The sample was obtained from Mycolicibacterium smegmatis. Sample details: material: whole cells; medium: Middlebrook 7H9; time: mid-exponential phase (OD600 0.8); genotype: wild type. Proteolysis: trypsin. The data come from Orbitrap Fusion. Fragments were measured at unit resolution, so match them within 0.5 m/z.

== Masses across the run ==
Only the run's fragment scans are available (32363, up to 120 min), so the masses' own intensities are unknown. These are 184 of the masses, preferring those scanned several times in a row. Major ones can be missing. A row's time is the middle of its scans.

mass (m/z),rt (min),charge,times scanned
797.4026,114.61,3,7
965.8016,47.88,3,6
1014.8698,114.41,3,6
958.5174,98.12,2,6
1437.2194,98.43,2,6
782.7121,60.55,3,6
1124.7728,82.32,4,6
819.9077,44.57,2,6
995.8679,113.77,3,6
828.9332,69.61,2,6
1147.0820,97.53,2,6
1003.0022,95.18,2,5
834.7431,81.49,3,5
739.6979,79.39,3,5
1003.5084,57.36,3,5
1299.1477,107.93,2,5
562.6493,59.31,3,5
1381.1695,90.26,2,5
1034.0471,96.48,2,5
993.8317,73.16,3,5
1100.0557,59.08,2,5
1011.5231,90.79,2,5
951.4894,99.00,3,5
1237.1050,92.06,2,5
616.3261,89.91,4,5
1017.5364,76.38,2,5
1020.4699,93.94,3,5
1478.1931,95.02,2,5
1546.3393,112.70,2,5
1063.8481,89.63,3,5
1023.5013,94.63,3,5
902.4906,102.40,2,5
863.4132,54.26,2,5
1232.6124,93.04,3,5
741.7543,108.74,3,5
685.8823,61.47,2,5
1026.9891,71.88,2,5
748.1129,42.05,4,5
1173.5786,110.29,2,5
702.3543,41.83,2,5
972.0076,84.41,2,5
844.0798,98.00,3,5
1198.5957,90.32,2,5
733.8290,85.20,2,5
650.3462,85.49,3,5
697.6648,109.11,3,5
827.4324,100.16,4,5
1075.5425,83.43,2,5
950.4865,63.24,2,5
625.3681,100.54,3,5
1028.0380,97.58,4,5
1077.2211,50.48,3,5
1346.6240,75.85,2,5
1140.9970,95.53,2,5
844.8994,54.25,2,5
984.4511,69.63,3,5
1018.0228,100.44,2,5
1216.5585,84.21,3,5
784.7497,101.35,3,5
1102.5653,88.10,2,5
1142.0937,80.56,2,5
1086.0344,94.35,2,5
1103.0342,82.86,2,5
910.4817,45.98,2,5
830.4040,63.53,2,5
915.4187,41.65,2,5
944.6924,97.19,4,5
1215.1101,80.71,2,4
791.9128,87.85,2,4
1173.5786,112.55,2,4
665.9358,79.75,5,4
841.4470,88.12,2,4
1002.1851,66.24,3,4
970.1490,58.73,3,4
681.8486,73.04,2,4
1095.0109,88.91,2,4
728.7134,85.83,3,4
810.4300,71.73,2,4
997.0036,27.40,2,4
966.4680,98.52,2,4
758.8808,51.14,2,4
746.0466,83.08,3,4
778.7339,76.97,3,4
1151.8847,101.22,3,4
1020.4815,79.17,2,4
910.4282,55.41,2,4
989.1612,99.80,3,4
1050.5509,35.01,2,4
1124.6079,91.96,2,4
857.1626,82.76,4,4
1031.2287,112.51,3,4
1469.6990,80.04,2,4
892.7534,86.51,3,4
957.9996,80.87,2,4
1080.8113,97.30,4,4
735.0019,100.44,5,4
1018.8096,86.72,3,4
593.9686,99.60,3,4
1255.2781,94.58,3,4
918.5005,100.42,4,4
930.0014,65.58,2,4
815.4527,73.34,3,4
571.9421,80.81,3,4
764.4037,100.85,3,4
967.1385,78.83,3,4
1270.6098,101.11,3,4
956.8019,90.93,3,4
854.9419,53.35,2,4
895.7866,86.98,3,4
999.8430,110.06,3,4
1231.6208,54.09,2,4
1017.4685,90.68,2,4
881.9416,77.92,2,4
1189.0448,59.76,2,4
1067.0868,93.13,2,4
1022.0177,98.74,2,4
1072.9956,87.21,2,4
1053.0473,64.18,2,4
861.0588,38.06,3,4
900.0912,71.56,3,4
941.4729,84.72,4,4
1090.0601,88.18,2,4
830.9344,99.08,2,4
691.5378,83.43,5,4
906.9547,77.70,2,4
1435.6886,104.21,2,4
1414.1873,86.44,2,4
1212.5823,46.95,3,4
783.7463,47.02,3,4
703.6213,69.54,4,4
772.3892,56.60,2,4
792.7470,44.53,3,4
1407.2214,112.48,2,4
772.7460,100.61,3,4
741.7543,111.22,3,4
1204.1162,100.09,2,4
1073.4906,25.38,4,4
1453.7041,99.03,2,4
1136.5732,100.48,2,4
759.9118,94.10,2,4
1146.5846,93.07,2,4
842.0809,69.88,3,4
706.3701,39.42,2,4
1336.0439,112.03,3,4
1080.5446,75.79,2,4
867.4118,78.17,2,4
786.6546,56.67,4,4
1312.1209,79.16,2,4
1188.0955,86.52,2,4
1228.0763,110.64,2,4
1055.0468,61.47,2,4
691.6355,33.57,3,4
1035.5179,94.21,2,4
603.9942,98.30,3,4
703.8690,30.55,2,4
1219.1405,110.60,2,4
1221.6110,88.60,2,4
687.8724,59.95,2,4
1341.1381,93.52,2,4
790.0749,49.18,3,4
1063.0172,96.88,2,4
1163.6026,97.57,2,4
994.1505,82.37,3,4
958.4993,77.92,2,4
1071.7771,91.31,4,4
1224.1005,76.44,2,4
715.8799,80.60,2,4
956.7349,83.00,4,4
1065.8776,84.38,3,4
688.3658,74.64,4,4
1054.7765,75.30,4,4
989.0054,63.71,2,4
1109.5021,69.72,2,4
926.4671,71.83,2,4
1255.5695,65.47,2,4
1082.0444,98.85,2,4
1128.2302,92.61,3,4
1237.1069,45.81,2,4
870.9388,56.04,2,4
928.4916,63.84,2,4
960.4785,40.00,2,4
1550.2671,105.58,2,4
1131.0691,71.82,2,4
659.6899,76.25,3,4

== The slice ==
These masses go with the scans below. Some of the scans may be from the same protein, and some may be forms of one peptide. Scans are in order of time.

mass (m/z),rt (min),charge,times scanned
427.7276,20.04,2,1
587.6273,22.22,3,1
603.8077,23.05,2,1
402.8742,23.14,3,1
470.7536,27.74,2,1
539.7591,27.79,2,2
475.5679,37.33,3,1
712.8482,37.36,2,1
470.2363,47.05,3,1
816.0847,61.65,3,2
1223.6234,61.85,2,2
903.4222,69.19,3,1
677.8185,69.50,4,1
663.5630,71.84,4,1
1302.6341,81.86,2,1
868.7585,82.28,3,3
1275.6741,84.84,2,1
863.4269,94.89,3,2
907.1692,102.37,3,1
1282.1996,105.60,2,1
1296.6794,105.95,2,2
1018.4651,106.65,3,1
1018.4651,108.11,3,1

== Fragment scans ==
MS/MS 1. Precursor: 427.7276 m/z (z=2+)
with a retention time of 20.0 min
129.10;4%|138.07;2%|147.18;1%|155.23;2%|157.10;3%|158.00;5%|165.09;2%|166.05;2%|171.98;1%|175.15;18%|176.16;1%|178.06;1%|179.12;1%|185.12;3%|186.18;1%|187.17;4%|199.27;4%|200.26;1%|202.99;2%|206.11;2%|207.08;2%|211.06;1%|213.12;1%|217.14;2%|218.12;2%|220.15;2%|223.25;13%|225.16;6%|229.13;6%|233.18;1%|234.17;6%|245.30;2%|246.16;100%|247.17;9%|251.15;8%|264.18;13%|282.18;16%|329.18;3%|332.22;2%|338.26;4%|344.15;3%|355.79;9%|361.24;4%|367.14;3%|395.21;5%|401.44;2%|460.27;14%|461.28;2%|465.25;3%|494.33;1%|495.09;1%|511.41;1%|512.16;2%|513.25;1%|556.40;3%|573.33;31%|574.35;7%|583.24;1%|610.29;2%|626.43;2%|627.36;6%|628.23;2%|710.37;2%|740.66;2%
Ion assignments:
157.10,y1-H2O
175.15,y1
229.13,y2-NH3
246.16,y2
264.18,b3-H2O
282.18,b3
344.15,y3-NH3
355.79,y6²⁺
361.24,y3
395.21,b4
460.27,y4
461.28,y4+i
556.40,y5-NH3
573.33,y5
574.35,y5+i
710.37,y6
Top hit: GSHLVDAR
Certainty: 99%
From: L-lysine-epsilon aminotransferase (lat, I7FH82)

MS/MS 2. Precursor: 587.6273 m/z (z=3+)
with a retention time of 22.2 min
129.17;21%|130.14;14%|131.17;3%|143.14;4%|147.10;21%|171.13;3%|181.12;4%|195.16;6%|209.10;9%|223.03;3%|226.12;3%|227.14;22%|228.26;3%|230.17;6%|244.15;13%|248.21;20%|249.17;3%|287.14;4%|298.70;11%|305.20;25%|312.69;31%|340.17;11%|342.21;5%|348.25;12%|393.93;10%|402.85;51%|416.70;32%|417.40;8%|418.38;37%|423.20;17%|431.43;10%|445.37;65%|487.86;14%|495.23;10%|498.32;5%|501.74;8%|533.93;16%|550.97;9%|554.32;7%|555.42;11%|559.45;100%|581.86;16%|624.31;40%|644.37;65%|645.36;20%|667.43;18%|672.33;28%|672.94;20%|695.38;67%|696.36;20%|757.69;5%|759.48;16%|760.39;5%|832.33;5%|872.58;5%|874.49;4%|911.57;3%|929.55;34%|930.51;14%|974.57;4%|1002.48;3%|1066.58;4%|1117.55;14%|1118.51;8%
Ion assignments:
129.17,y1-H2O
147.10,y1
226.12,b2-H2O
227.14,b2-NH3
230.17,y2-H2O
244.15,b2
248.21,y2
287.14,y3-H2O
305.20,y3
312.69,b5²⁺
348.25,b6²⁺
416.70,b7²⁺
418.38,y4
423.20,y12³⁺
445.37,b8²⁺
495.23,b4
501.74,b9²⁺
533.93,y10²⁺
559.45,b10²⁺
581.86,precursor-H2O³⁺
624.31,b5
644.37,y6
645.36,y6+i
672.33,b12²⁺
695.38,b6
696.36,b6+i
757.69,b14²⁺
759.48,y7 or y14²⁺
832.33,b7
872.58,y8
911.57,y9-H2O
929.55,y9
930.51,y9+i
1002.48,b9
1066.58,y10
1117.55,b10
1118.51,b10+i
Top hit: SRHNEAHGIDPELGTK
Certainty: 99%
From: L-lysine-epsilon aminotransferase (lat, I7FH82)

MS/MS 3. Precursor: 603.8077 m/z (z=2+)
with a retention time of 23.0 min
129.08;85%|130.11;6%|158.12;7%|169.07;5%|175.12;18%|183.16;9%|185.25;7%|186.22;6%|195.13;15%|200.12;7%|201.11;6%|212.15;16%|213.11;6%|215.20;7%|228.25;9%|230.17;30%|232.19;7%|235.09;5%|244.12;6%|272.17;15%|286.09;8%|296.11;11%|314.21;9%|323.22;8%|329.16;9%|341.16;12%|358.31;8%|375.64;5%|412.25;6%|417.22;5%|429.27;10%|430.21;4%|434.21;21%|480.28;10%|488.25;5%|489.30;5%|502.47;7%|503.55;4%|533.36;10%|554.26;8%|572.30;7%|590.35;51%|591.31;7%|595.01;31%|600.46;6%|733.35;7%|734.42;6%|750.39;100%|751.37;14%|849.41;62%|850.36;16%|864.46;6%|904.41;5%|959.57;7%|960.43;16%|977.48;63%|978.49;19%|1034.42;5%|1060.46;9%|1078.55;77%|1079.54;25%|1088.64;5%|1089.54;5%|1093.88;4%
Ion assignments:
158.12,y1-NH3
175.12,y1
212.15,b2-H2O
215.20,y2-NH3
230.17,b2
232.19,y2
286.09,y3-NH3
341.16,b3-NH3
358.31,b3
375.64,y7²⁺
417.22,y4-NH3
429.27,a4
434.21,y4
489.30,y9²⁺
533.36,y5
572.30,y6-H2O
590.35,y6
591.31,y6+i
595.01,precursor-H2O²⁺
733.35,y7-NH3
750.39,y7
751.37,y7+i
849.41,y8
850.36,y8+i
904.41,b8
959.57,y9-H2O
960.43,y9-NH3
977.48,y9
978.49,y9+i
1060.46,y10-H2O
1078.55,y10
1079.54,y10+i
Top hit: KTQVC(cam)GVMAGR
Certainty: 99%
From: L-lysine-epsilon aminotransferase (lat, I7FH82)

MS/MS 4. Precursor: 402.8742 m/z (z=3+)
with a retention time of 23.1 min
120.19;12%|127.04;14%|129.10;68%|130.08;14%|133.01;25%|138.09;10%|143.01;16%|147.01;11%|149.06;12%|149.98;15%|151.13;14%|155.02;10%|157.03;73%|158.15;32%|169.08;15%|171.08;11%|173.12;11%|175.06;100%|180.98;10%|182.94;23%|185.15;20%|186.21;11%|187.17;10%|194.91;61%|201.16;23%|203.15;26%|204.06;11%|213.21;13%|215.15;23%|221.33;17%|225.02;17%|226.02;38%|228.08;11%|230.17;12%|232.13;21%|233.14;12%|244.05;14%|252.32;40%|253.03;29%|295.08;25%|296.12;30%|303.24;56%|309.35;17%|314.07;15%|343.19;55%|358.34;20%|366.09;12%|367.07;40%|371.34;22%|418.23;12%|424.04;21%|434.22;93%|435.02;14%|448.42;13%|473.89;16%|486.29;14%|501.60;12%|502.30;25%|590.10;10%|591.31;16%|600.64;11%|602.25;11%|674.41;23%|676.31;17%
Same neutral mass as scan 3, in a different charge state and at about the same time. Recurring here: scan 3's b2, y1, y2 and y4.
Ion assignments:
175.06,y1
215.15,y2-NH3
230.17,b2
232.13,y2
296.12,y6²⁺
303.24,y3
309.35,b5²⁺
434.22,y4
435.02,y4+i
674.41,b6
Top hit: KTQVC(cam)GVMAGR
Certainty: 99%
From: L-lysine-epsilon aminotransferase (lat, I7FH82)

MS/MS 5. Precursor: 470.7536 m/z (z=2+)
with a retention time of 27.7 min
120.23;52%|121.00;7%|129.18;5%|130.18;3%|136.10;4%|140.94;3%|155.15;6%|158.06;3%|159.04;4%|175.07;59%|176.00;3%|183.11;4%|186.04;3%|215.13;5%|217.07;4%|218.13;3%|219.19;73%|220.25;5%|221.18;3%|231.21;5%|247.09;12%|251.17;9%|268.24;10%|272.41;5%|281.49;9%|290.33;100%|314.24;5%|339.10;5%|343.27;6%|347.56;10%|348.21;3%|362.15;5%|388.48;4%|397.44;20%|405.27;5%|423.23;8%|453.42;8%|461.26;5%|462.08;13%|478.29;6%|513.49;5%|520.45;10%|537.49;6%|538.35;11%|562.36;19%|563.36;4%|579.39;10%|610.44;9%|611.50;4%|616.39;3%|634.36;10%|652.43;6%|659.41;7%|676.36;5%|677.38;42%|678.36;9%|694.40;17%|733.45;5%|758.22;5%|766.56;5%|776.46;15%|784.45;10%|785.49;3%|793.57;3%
Ion assignments:
175.07,y1
219.19,a2
247.09,b2
290.33,y4²⁺
314.24,y2-NH3
362.15,b3
397.44,y6²⁺
461.26,y3-NH3
462.08,precursor-H2O²⁺
478.29,y3
562.36,y4-NH3
563.36,y4-NH3+i
579.39,y4
610.44,b5
611.50,b5+i
676.36,y5-H2O
677.38,y5-NH3
678.36,y5-NH3+i
694.40,y5
766.56,b6
776.46,y6-NH3
793.57,y6
Top hit: FVDTFRR
Certainty: 99%
From: L-lysine-epsilon aminotransferase (lat, I7FH82)

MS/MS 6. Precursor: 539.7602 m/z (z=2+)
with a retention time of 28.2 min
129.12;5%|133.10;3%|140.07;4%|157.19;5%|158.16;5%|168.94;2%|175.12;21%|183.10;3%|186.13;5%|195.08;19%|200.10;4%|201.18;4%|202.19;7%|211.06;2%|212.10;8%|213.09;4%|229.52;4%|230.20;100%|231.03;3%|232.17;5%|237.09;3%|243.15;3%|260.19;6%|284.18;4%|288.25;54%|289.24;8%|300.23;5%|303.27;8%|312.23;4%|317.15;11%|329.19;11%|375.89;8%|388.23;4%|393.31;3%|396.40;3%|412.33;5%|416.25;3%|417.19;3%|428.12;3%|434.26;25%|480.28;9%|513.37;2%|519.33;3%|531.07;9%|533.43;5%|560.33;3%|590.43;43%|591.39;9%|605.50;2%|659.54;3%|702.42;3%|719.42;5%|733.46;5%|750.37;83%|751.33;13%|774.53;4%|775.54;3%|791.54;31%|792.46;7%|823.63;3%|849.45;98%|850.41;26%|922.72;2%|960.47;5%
Relative to scan 4, this peptide measures about 128.09 Da lighter. The peaks in common include scan 4's y1, y2, y3 and y4.
Ion assignments:
157.19,y1-H2O
175.12,y1
202.19,a2
212.10,b2-H2O
230.20,b2
232.17,y2
303.27,y3
312.23,b3-NH3
329.19,b3
416.25,y4-H2O
417.19,y4-NH3
434.26,y4
531.07,precursor-H2O²⁺
533.43,y5
590.43,y6
591.39,y6+i
750.37,y7
751.33,y7+i
849.45,y8
850.41,y8+i
960.47,y9-NH3
Top hit: TQVC(cam)GVMAGR
Certainty: 99%
From: L-lysine-epsilon aminotransferase (lat, I7FH82)

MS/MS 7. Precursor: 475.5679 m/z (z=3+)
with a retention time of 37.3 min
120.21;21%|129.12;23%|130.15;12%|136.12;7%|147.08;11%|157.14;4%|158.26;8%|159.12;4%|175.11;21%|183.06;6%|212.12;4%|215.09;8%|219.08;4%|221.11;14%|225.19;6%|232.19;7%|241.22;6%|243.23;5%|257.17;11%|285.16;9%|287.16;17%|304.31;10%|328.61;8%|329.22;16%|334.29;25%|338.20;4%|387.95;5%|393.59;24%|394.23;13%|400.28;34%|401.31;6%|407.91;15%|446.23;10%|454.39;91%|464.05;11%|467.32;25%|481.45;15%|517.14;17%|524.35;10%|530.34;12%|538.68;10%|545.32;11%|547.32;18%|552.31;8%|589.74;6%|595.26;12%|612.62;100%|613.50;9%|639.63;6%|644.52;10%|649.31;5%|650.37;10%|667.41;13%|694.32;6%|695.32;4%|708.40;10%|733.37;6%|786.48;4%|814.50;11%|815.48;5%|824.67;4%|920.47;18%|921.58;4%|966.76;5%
Ion assignments:
120.21,F immonium
157.14,y1-H2O
158.26,y1-NH3
175.11,y1
221.11,b3²⁺
257.17,a2
285.16,b2
334.29,b5²⁺
407.91,b6²⁺
446.23,y4-H2O
464.05,y4
481.45,b7²⁺
517.14,b8²⁺
552.31,b9²⁺
644.52,y10²⁺
649.31,b5-H2O
667.41,b5
814.50,b6
815.48,b6+i
Top hit: HFRPEFFAAM(ox)R
Certainty: 99%
From: L-lysine-epsilon aminotransferase (lat, I7FH82)

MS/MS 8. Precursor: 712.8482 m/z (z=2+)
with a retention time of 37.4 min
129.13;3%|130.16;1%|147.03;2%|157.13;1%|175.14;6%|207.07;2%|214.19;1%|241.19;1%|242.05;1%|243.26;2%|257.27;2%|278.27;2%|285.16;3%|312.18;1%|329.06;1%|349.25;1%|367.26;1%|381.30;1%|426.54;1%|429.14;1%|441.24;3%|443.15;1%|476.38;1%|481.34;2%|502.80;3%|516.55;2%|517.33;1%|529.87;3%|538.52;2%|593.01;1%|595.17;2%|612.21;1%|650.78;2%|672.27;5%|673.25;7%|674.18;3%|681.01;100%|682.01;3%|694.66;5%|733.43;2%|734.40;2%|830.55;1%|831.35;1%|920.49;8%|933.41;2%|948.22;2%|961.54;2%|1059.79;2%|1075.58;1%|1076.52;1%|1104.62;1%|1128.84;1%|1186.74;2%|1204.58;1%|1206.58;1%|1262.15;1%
Ion assignments:
175.14,y1
257.27,a2
285.16,b2
441.24,b3
933.41,a7
Top hit: HFRPEFFAAM(ox)R
Certainty: 90%
From: L-lysine-epsilon aminotransferase (lat, I7FH82)

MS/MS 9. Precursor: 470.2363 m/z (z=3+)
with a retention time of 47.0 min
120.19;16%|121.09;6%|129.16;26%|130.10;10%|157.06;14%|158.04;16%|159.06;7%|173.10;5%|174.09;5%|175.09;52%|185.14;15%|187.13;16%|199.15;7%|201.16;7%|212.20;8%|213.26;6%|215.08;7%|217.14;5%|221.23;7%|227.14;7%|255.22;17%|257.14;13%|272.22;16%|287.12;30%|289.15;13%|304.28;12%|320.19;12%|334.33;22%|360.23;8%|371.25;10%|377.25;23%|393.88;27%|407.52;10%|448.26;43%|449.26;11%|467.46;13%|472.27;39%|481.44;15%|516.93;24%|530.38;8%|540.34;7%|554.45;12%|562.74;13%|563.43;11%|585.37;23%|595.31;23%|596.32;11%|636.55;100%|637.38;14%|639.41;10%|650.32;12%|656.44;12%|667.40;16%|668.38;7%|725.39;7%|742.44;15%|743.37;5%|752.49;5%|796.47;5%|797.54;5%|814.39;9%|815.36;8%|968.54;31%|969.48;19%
Against scan 7, this peptide measures about 15.99 Da lighter. The peaks in common include scan 7's b3²⁺, b5, b5²⁺, b6, b7²⁺, b8²⁺ and y1. Shifted by that mass, divided by the ion's charge: scan 7's y4 to 448.26, y10²⁺ to 636.55.
Ion assignments:
120.19,F immonium
175.09,y1
221.23,b3²⁺
257.14,a2
289.15,y2-NH3
334.33,b5²⁺
360.23,y3-NH3
377.25,y3
448.26,y4
449.26,y4+i
472.27,b7-H2O²⁺
481.44,b7²⁺
516.93,b8²⁺
562.74,y9²⁺
595.31,y5
596.32,y5+i
636.55,y10²⁺
667.40,b5
668.38,b5+i
725.39,y6-NH3
742.44,y6
743.37,y6+i
796.47,b6-H2O
814.39,b6
968.54,y8
969.48,y8+i
Top hit: HFRPEFFAAMR
Certainty: 99%
From: L-lysine-epsilon aminotransferase (lat, I7FH82)

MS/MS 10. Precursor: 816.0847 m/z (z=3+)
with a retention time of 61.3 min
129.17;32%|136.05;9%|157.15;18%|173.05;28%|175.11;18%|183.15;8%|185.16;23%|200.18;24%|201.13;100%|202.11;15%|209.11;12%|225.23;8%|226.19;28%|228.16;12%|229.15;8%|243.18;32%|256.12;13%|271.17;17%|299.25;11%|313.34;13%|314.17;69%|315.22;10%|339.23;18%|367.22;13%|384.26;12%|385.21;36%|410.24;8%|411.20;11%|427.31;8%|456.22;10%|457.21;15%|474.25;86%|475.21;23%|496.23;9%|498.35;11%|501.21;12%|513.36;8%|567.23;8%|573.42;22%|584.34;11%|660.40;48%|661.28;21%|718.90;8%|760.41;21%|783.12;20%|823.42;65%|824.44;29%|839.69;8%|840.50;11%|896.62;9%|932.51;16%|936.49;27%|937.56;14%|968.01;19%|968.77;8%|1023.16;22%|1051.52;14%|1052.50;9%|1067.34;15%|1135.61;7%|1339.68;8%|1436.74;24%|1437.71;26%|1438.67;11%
Ion assignments:
136.05,Y immonium
157.15,y1-H2O
173.05,a2
175.11,y1
183.15,b2-H2O
201.13,b2
228.16,y2-H2O
314.17,b3
367.22,b4-H2O
385.21,b4
456.22,y4-H2O
457.21,y4-NH3
474.25,y4
475.21,y4+i
496.23,b5-NH3
513.36,b5
567.23,b6-NH3
573.42,y5
584.34,b6
660.40,y6
661.28,y6+i
718.90,y13²⁺
783.12,y14²⁺
823.42,y7
824.44,y7+i
839.69,y15²⁺
896.62,y16²⁺
936.49,y8
1051.52,y9
1052.50,y9+i
1067.34,y20²⁺
1339.68,y12
1436.74,y13
1437.71,y13+i
Top hit: AELAQAALNKPSNSDIYSVPMAR
Certainty: 99%
From: L-lysine-epsilon aminotransferase (lat, I7FH82)

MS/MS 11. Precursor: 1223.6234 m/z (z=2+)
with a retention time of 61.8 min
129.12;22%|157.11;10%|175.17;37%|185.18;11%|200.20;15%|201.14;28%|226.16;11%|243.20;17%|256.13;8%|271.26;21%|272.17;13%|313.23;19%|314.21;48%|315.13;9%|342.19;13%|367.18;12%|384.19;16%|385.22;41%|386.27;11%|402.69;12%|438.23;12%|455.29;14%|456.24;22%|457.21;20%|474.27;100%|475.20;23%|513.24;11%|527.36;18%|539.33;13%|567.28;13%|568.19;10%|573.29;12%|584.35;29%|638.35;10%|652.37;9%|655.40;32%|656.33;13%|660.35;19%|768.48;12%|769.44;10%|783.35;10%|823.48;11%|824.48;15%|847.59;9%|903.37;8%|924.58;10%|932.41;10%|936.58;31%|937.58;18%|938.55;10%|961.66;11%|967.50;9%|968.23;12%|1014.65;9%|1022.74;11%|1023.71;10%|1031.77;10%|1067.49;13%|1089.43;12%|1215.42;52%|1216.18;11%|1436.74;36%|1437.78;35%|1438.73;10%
The same neutral mass as scan 10, in a different charge state. Recurring here: that scan's b6, y1, y4, y5, y6, y7, y8 and y13.
Ion assignments:
157.11,y1-H2O
175.17,y1
201.14,b2
314.21,b3
367.18,b4-H2O
385.22,b4
386.27,b4+i
456.24,y4-H2O
474.27,y4
475.20,y4+i
513.24,b5
567.28,b6-NH3
573.29,y5
584.35,b6
638.35,b7-NH3
655.40,b7
656.33,b7+i
660.35,y6
768.48,b8
823.48,y7
936.58,y8
937.58,y8+i
967.50,y18²⁺
1031.77,y19²⁺
1436.74,y13
1437.78,y13+i
Top hit: AELAQAALNKPSNSDIYSVPMAR
Certainty: 99%
From: L-lysine-epsilon aminotransferase (lat, I7FH82)

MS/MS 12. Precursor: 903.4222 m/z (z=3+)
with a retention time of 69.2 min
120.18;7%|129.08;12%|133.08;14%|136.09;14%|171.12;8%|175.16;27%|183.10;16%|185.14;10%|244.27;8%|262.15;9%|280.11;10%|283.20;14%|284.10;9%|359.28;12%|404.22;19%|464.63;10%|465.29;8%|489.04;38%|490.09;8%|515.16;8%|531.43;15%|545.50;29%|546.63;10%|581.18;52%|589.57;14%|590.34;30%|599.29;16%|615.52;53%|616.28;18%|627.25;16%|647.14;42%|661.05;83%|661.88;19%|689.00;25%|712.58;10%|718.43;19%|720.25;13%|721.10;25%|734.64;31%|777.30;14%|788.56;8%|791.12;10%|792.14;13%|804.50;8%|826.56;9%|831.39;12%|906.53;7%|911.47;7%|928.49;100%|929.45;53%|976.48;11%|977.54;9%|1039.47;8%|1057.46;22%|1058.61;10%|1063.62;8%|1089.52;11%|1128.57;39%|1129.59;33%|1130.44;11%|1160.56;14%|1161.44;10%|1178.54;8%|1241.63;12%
Ion assignments:
120.18,F immonium
175.16,y1
262.15,a3
404.22,y4
489.04,b9²⁺
515.16,y5-H2O
545.50,b10²⁺
581.18,b11²⁺
590.34,y6
599.29,a6
627.25,b6
661.05,b12²⁺
718.43,y7
734.64,b13²⁺
791.12,b14²⁺
826.56,b15²⁺
831.39,y8
911.47,y9-NH3
928.49,y9
929.45,y9+i
976.48,b9
977.54,b9+i
1039.47,y10-H2O
1057.46,y10
1058.61,y10+i
1089.52,b10
1128.57,y11
1129.59,y11+i
1160.56,b11
1161.44,b11+i
1241.63,y12
Top hit: AAFEAHPHDIAC(cam)FIAEPIQGEGGDR
Certainty: 99%
From: L-lysine-epsilon aminotransferase (lat, I7FH82)

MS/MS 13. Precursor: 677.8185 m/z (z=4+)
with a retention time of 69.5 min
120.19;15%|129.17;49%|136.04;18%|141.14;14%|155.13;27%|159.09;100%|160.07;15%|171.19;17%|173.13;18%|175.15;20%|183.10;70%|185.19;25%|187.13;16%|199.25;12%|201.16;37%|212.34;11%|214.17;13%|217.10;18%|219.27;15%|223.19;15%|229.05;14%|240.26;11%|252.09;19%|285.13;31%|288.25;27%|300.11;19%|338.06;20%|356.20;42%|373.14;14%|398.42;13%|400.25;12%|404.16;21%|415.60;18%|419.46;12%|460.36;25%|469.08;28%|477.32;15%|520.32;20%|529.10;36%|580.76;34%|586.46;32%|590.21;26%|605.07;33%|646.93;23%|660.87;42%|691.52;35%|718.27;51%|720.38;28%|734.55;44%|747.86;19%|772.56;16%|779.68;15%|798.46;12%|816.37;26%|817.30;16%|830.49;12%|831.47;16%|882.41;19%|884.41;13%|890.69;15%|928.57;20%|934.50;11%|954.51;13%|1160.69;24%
The same neutral mass as scan 12, in a different charge state and at about the same time. Shared peaks include that scan's b12²⁺, b13²⁺, y1, y4, y6, y7, y8 and y9.
Ion assignments:
120.19,F immonium
175.15,y1
404.16,y4
580.76,b11²⁺
590.21,y6
660.87,b12²⁺
718.27,y7
734.55,b13²⁺
831.47,y8
928.57,y9
1160.69,b11
Top hit: AAFEAHPHDIAC(cam)FIAEPIQGEGGDR
Certainty: 99%
From: L-lysine-epsilon aminotransferase (lat, I7FH82)

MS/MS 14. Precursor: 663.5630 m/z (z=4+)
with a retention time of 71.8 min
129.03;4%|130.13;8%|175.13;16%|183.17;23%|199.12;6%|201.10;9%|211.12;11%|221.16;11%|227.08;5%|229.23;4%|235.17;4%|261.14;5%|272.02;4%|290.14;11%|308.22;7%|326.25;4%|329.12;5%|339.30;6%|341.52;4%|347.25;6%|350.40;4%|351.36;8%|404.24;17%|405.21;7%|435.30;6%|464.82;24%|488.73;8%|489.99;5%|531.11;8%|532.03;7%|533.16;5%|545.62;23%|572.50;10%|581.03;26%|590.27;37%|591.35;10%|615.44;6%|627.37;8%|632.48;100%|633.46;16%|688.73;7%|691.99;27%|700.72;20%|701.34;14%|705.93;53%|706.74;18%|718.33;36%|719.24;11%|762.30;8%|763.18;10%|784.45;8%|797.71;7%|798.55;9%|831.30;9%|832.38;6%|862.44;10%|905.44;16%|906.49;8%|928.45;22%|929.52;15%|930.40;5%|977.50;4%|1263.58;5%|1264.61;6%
Relative to scan 12, the neutral mass is about 57.02 Da lighter. Shared peaks include that scan's b6, b9²⁺, b11²⁺, y1, y4, y6, y7 and y9. Shifted by that mass, divided by the ion's charge: that scan's b12²⁺ to 632.48, b13²⁺ to 705.93, b14²⁺ to 762.30.
Ion assignments:
175.13,y1
290.14,y2 or b3
329.12,y3-H2O
347.25,y3
404.24,y4
464.82,y9²⁺
488.73,b9²⁺
581.03,b11²⁺
590.27,y6
591.35,y6+i
627.37,b6
632.48,b12²⁺
701.34,y7-NH3
705.93,b13²⁺
718.33,y7
719.24,y7+i
762.30,b14²⁺
831.30,y8 or y23-H2O³⁺
862.44,b16²⁺
928.45,y9
929.52,y9+i
1263.58,b12
Top hit: AAFEAHPHDIACFIAEPIQGEGGDR
Certainty: 99%
From: L-lysine-epsilon aminotransferase (lat, I7FH82)

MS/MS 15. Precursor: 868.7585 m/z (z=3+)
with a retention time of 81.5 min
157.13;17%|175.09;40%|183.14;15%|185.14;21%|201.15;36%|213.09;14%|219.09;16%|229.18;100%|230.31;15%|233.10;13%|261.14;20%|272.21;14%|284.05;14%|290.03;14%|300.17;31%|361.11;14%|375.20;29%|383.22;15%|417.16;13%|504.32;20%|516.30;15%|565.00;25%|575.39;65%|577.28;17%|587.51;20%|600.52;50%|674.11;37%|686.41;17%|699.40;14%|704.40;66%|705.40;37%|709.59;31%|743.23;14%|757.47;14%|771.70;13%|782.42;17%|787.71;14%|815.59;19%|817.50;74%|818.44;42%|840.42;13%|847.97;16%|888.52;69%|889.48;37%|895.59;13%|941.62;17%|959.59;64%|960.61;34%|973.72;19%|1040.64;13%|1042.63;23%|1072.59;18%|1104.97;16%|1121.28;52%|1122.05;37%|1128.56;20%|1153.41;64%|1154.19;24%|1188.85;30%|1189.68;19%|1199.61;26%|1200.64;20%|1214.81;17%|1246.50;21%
Ion assignments:
157.13,y1-H2O
175.09,y1
201.15,a2
229.18,b2
272.21,a3
300.17,b3
375.20,y3
504.32,y4
575.39,y5
686.41,y6-H2O
704.40,y6
705.40,y6+i
815.59,b7
817.50,y7
888.52,y8
889.48,y8+i
895.59,y17²⁺ or b8-NH3
941.62,y9-H2O or a9
959.59,y9
960.61,y9+i
973.72,y18²⁺
1104.97,y20²⁺
1153.41,y21²⁺
1188.85,y22²⁺
1246.50,y23²⁺
Top hit: IDAPYVRPGLDDDAM(ox)AALEAESLR
Certainty: 99%
From: L-lysine-epsilon aminotransferase (lat, I7FH82)

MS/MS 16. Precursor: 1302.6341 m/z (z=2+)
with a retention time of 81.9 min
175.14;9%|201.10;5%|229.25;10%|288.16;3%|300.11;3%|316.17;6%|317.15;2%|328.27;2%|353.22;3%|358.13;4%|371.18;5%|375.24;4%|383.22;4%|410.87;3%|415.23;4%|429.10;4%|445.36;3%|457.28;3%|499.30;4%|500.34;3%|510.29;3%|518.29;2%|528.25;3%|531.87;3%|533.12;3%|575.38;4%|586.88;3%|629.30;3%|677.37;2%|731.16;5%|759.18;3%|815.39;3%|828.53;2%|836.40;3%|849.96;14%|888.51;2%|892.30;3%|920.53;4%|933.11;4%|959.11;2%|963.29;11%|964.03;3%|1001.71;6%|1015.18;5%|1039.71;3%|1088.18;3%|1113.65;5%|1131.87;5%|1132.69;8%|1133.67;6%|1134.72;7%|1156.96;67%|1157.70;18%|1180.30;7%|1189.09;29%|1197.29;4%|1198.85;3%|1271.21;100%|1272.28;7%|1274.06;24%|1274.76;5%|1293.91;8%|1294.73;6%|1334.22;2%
Same neutral mass as scan 15, at another charge and at about the same time. The peaks in common include scan 15's b2, b3, b7, y1, y3, y5 and y8.
Ion assignments:
175.14,y1
201.10,a2
229.25,b2
288.16,y2
300.11,b3
358.13,y3-NH3
375.24,y3
575.38,y5
815.39,b7
849.96,b16-H2O²⁺
888.51,y8
Top hit: IDAPYVRPGLDDDAM(ox)AALEAESLR
Certainty: 90%
From: L-lysine-epsilon aminotransferase (lat, I7FH82)

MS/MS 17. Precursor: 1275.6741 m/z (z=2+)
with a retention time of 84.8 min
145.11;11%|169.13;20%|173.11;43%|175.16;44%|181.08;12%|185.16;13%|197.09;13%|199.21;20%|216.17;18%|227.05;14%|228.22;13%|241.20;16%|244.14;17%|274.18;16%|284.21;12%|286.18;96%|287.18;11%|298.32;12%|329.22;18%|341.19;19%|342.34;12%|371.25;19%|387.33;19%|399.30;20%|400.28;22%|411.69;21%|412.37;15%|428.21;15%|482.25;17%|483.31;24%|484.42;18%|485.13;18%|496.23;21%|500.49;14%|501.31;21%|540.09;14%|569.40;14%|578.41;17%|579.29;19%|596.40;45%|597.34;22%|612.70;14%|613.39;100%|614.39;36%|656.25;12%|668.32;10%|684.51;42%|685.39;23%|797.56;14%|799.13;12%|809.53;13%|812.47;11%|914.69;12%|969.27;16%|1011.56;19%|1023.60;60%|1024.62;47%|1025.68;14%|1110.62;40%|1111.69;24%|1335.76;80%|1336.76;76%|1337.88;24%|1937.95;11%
Ion assignments:
145.11,a2
173.11,b2
175.16,y1
274.18,y2
286.18,b3
371.25,a4
387.33,y3
399.30,b4
496.23,b5-NH3
596.40,b6-H2O
613.39,y5
668.32,y13²⁺
684.51,y6
685.39,y6+i
797.56,y7
799.13,y16²⁺
969.27,y20²⁺
1023.60,y9
1024.62,y9+i
1110.62,y10
1335.76,y13
1336.76,y13+i
1937.95,b21
Top hit: TALLNTPVSGSSSPGASPELAPELVR
Certainty: 99%
From: L-lysine-epsilon aminotransferase (lat, I7FH82)

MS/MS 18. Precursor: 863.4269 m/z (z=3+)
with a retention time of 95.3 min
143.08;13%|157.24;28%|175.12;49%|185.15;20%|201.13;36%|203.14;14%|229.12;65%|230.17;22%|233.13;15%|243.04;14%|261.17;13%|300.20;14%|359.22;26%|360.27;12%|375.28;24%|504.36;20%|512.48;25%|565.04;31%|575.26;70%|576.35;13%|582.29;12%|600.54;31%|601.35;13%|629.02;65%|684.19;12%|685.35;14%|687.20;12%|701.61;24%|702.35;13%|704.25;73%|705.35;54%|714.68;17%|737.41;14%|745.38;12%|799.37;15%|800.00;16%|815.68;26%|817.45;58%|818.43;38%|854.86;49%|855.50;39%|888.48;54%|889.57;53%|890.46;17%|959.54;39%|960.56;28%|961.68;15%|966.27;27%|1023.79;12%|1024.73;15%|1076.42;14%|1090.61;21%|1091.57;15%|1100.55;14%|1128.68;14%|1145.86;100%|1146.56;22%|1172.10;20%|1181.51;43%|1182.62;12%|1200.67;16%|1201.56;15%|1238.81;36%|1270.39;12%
Against scan 16, the neutral mass is about 15.99 Da lighter. Recurring here: scan 16's b2, b3, y1, y3, y5 and y8.
Ion assignments:
175.12,y1
201.13,a2
229.12,b2
300.20,b3
375.28,y3
504.36,y4
575.26,y5
576.35,y5+i
704.25,y6
714.68,b13²⁺
815.68,b15²⁺
817.45,y7
818.43,y7+i
888.48,y8
959.54,y9
960.56,y9+i
1090.61,y10
1091.57,y10+i
Top hit: IDAPYVRPGLDDDAMAALEAESLR
Certainty: 99%
From: L-lysine-epsilon aminotransferase (lat, I7FH82)

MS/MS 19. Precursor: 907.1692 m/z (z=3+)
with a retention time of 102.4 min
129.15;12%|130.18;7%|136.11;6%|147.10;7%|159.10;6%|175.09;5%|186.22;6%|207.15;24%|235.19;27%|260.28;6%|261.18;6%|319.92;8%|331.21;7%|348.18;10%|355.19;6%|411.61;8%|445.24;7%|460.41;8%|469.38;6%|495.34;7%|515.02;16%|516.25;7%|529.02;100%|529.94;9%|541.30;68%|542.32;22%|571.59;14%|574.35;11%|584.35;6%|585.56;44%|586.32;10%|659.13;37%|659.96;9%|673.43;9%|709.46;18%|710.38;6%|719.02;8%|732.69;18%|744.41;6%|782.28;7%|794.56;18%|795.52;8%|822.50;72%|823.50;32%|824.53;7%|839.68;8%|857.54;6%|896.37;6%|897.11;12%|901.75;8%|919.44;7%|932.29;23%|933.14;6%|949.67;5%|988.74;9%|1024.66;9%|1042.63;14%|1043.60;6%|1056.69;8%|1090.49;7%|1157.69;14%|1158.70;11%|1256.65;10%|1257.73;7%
Ion assignments:
129.15,a1 or y1-H2O
147.10,y1
260.28,y2
319.92,b6²⁺
331.21,y3
355.19,b7²⁺
445.24,y4
460.41,b9²⁺
529.02,b10²⁺
541.30,b5
542.32,b5+i
574.35,y5
585.56,b11²⁺
659.13,b12²⁺
673.43,y6
709.46,b7
710.38,b7+i
732.69,b13²⁺
744.41,y7
794.56,a8
822.50,b8
823.50,b8+i
839.68,b15²⁺
857.54,y8
919.44,b9
932.29,b18²⁺
949.67,y18²⁺
988.74,b19²⁺
1042.63,y11
1043.60,y11+i
1056.69,b10
1157.69,y12
1158.70,y12+i
1256.65,y13
1257.73,y13+i
Top hit: RVLGDPALPHLFFVDGGALAVENALK
Certainty: 99%
From: L-lysine-epsilon aminotransferase (lat, I7FH82)

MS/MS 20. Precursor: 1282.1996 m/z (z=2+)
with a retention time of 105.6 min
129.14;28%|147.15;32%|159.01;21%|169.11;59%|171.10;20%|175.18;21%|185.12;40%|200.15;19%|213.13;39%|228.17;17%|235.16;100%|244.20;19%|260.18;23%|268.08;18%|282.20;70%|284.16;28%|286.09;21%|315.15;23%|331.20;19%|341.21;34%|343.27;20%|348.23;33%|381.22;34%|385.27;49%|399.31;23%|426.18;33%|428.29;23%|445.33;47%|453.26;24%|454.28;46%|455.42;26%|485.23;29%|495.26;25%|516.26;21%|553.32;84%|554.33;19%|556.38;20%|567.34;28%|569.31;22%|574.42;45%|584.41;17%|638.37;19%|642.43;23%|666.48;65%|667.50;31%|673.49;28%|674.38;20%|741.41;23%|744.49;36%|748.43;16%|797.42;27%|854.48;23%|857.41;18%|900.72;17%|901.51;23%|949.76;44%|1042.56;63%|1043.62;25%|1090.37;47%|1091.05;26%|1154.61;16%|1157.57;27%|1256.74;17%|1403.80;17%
Compared with scan 19, this peptide measures about 156.10 Da lighter. The peaks in common include scan 19's y5, y6, y7, y8, y11, y12, y13 and y18²⁺. Shifted by that mass: scan 19's b5 to 385.27 (b4 here), b7 to 553.32 (b6 here), b8 to 666.48 (b7 here).
Ion assignments:
129.14,y1-H2O
147.15,y1
185.12,a2
213.13,b2
260.18,y2
331.20,y3
385.27,b4
428.29,y4-NH3
445.33,y4
454.28,a5
553.32,b6
554.33,b6+i
556.38,y5-H2O
574.42,y5
638.37,a7
666.48,b7
667.50,b7+i
673.49,y6
744.49,y7
857.41,y8
949.76,y18²⁺
1042.56,y11
1043.62,y11+i
1090.37,y21²⁺
1157.57,y12
1256.74,y13
1403.80,y14
Top hit: VLGDPALPHLFFVDGGALAVENALK
Certainty: 99%
From: L-lysine-epsilon aminotransferase (lat, I7FH82)

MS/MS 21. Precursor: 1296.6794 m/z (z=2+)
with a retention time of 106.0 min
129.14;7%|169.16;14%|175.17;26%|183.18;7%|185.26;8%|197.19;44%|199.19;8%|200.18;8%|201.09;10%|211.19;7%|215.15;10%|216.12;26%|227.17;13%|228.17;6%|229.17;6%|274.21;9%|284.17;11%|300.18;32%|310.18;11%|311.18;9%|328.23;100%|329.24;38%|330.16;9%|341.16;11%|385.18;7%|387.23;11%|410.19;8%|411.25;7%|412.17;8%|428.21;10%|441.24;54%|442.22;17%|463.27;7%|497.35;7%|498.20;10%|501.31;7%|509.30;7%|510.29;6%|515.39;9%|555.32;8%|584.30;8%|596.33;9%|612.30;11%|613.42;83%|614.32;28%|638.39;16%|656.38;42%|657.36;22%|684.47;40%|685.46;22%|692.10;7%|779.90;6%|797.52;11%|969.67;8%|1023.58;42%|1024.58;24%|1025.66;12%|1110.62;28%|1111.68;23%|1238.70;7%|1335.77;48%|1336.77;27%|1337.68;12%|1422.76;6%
Against scan 17, the neutral mass is about 42.01 Da heavier. The peaks in common include that scan's y2, y3, y5, y6, y7, y9, y10 and y13. Moved by the same mass: that scan's b2 to 215.15, b3 to 328.23, b4 to 441.24.
Ion assignments:
175.17,y1
197.19,b2-H2O
215.15,b2
274.21,y2
300.18,a3
310.18,b3-H2O
328.23,b3
387.23,y3
441.24,b4
442.22,b4+i
555.32,b5
596.33,y5-NH3
613.42,y5
614.32,y5+i
638.39,b6-H2O
656.38,b6
657.36,b6+i
684.47,y6
685.46,y6+i
797.52,y7
1023.58,y9
1024.58,y9+i
1110.62,y10
1111.68,y10+i
1238.70,y12
1335.77,y13
1336.77,y13+i
1422.76,y14
Top hit: (ac)-TALLNTPVSGSSSPGASPELAPELVR
Certainty: 99%
From: L-lysine-epsilon aminotransferase (lat, I7FH82)

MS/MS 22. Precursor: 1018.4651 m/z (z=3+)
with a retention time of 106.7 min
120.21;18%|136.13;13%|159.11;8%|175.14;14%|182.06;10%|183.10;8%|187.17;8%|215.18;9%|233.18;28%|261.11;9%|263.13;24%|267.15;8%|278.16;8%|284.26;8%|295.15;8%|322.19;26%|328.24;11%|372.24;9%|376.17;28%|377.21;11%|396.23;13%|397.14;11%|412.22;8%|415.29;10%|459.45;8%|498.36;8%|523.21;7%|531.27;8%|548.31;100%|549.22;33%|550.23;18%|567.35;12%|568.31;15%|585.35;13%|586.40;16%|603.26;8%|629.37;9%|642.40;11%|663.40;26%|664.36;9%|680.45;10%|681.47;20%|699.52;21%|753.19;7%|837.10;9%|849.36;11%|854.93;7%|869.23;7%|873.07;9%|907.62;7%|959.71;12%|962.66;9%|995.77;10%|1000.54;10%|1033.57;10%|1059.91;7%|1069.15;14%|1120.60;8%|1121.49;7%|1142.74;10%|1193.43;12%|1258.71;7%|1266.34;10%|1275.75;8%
Ion assignments:
175.14,y1
233.18,a2
261.11,b2
322.19,y2
376.17,b3
523.21,b4
531.27,y4-NH3
548.31,y4
549.22,y4+i
629.37,y11²⁺
663.40,y5
664.36,y5+i
753.19,b6-H2O
837.10,y15²⁺
849.36,y7
959.71,y18²⁺
1033.57,y9
1120.60,y10
1266.34,y23²⁺
Top hit: FLDM(ox)FTFFASSALGMNHSALADDPEFR
Certainty: 98%
From: L-lysine-epsilon aminotransferase (lat, I7FH82)

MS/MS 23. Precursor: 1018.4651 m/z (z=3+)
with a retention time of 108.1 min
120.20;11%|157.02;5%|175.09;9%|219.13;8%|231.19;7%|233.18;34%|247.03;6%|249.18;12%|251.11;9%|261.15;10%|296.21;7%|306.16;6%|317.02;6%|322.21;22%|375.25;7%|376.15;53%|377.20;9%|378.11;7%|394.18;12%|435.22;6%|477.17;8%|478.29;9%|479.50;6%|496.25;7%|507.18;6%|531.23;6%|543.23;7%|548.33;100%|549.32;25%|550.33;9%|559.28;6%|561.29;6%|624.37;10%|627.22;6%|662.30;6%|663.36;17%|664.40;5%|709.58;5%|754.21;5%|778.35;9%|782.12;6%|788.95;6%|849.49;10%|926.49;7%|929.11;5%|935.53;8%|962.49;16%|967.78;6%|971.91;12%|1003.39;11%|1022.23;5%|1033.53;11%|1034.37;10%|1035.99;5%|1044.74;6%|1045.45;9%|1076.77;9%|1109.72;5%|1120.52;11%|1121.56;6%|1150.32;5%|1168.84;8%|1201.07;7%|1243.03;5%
The same precursor as scan 22. A modification may sit on another residue here, which would move the fragments between the two sites. Recurring here: that scan's b2, b3, y1, y2, y4, y5, y7 and y9.
Ion assignments:
157.02,y1-H2O
175.09,y1
233.18,a2
261.15,b2
322.21,y2
376.15,b3
377.20,b3+i
507.18,b4
531.23,y4-NH3
548.33,y4
549.32,y4+i
663.36,y5
664.40,y5+i
778.35,y6
849.49,y7
962.49,y8
1003.39,y19²⁺
1033.53,y9
1076.77,y20²⁺
1120.52,y10 or b9
1150.32,y21²⁺
Top hit: FLDMFTFFASSALGM(ox)NHSALADDPEFR
Certainty: 99%
From: L-lysine-epsilon aminotransferase (lat, I7FH82)

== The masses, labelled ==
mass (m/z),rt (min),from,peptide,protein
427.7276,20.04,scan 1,GSHLVDAR,lat
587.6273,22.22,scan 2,SRHNEAHGIDPELGTK,lat
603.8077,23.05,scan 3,KTQVC(cam)GVMAGR,lat
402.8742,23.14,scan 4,KTQVC(cam)GVMAGR,lat
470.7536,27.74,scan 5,FVDTFRR,lat
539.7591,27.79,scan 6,TQVC(cam)GVMAGR,lat
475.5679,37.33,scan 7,HFRPEFFAAM(ox)R,lat
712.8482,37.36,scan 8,HFRPEFFAAM(ox)R,lat
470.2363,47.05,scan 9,HFRPEFFAAMR,lat
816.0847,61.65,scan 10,AELAQAALNKPSNSDIYSVPMAR,lat
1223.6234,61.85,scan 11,AELAQAALNKPSNSDIYSVPMAR,lat
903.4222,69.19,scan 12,AAFEAHPHDIAC(cam)FIAEPIQGEGGDR,lat
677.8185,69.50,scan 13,AAFEAHPHDIAC(cam)FIAEPIQGEGGDR,lat
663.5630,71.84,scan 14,AAFEAHPHDIACFIAEPIQGEGGDR,lat
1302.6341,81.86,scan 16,IDAPYVRPGLDDDAM(ox)AALEAESLR,lat
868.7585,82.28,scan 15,IDAPYVRPGLDDDAM(ox)AALEAESLR,lat
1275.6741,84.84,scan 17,TALLNTPVSGSSSPGASPELAPELVR,lat
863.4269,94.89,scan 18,IDAPYVRPGLDDDAMAALEAESLR,lat
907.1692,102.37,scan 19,RVLGDPALPHLFFVDGGALAVENALK,lat
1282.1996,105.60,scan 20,VLGDPALPHLFFVDGGALAVENALK,lat
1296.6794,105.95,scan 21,(ac)-TALLNTPVSGSSSPGASPELAPELVR,lat
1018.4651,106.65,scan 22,FLDM(ox)FTFFASSALGMNHSALADDPEFR,lat
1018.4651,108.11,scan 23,FLDMFTFFASSALGM(ox)NHSALADDPEFR,lat

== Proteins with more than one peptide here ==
- Scans 1, 2, 3, 4, 5, 6, 7, 8, 9, 10, 11, 12, 13, 14, 15, 16, 17, 18, 19, 20, 21, 22 and 23: 13 peptides of L-lysine-epsilon aminotransferase (lat, I7FH82). These scans cover residues 2-27, 50-57, 62-143, 150-165, 202-225, 229-264 and 307-317 of its 454 residues.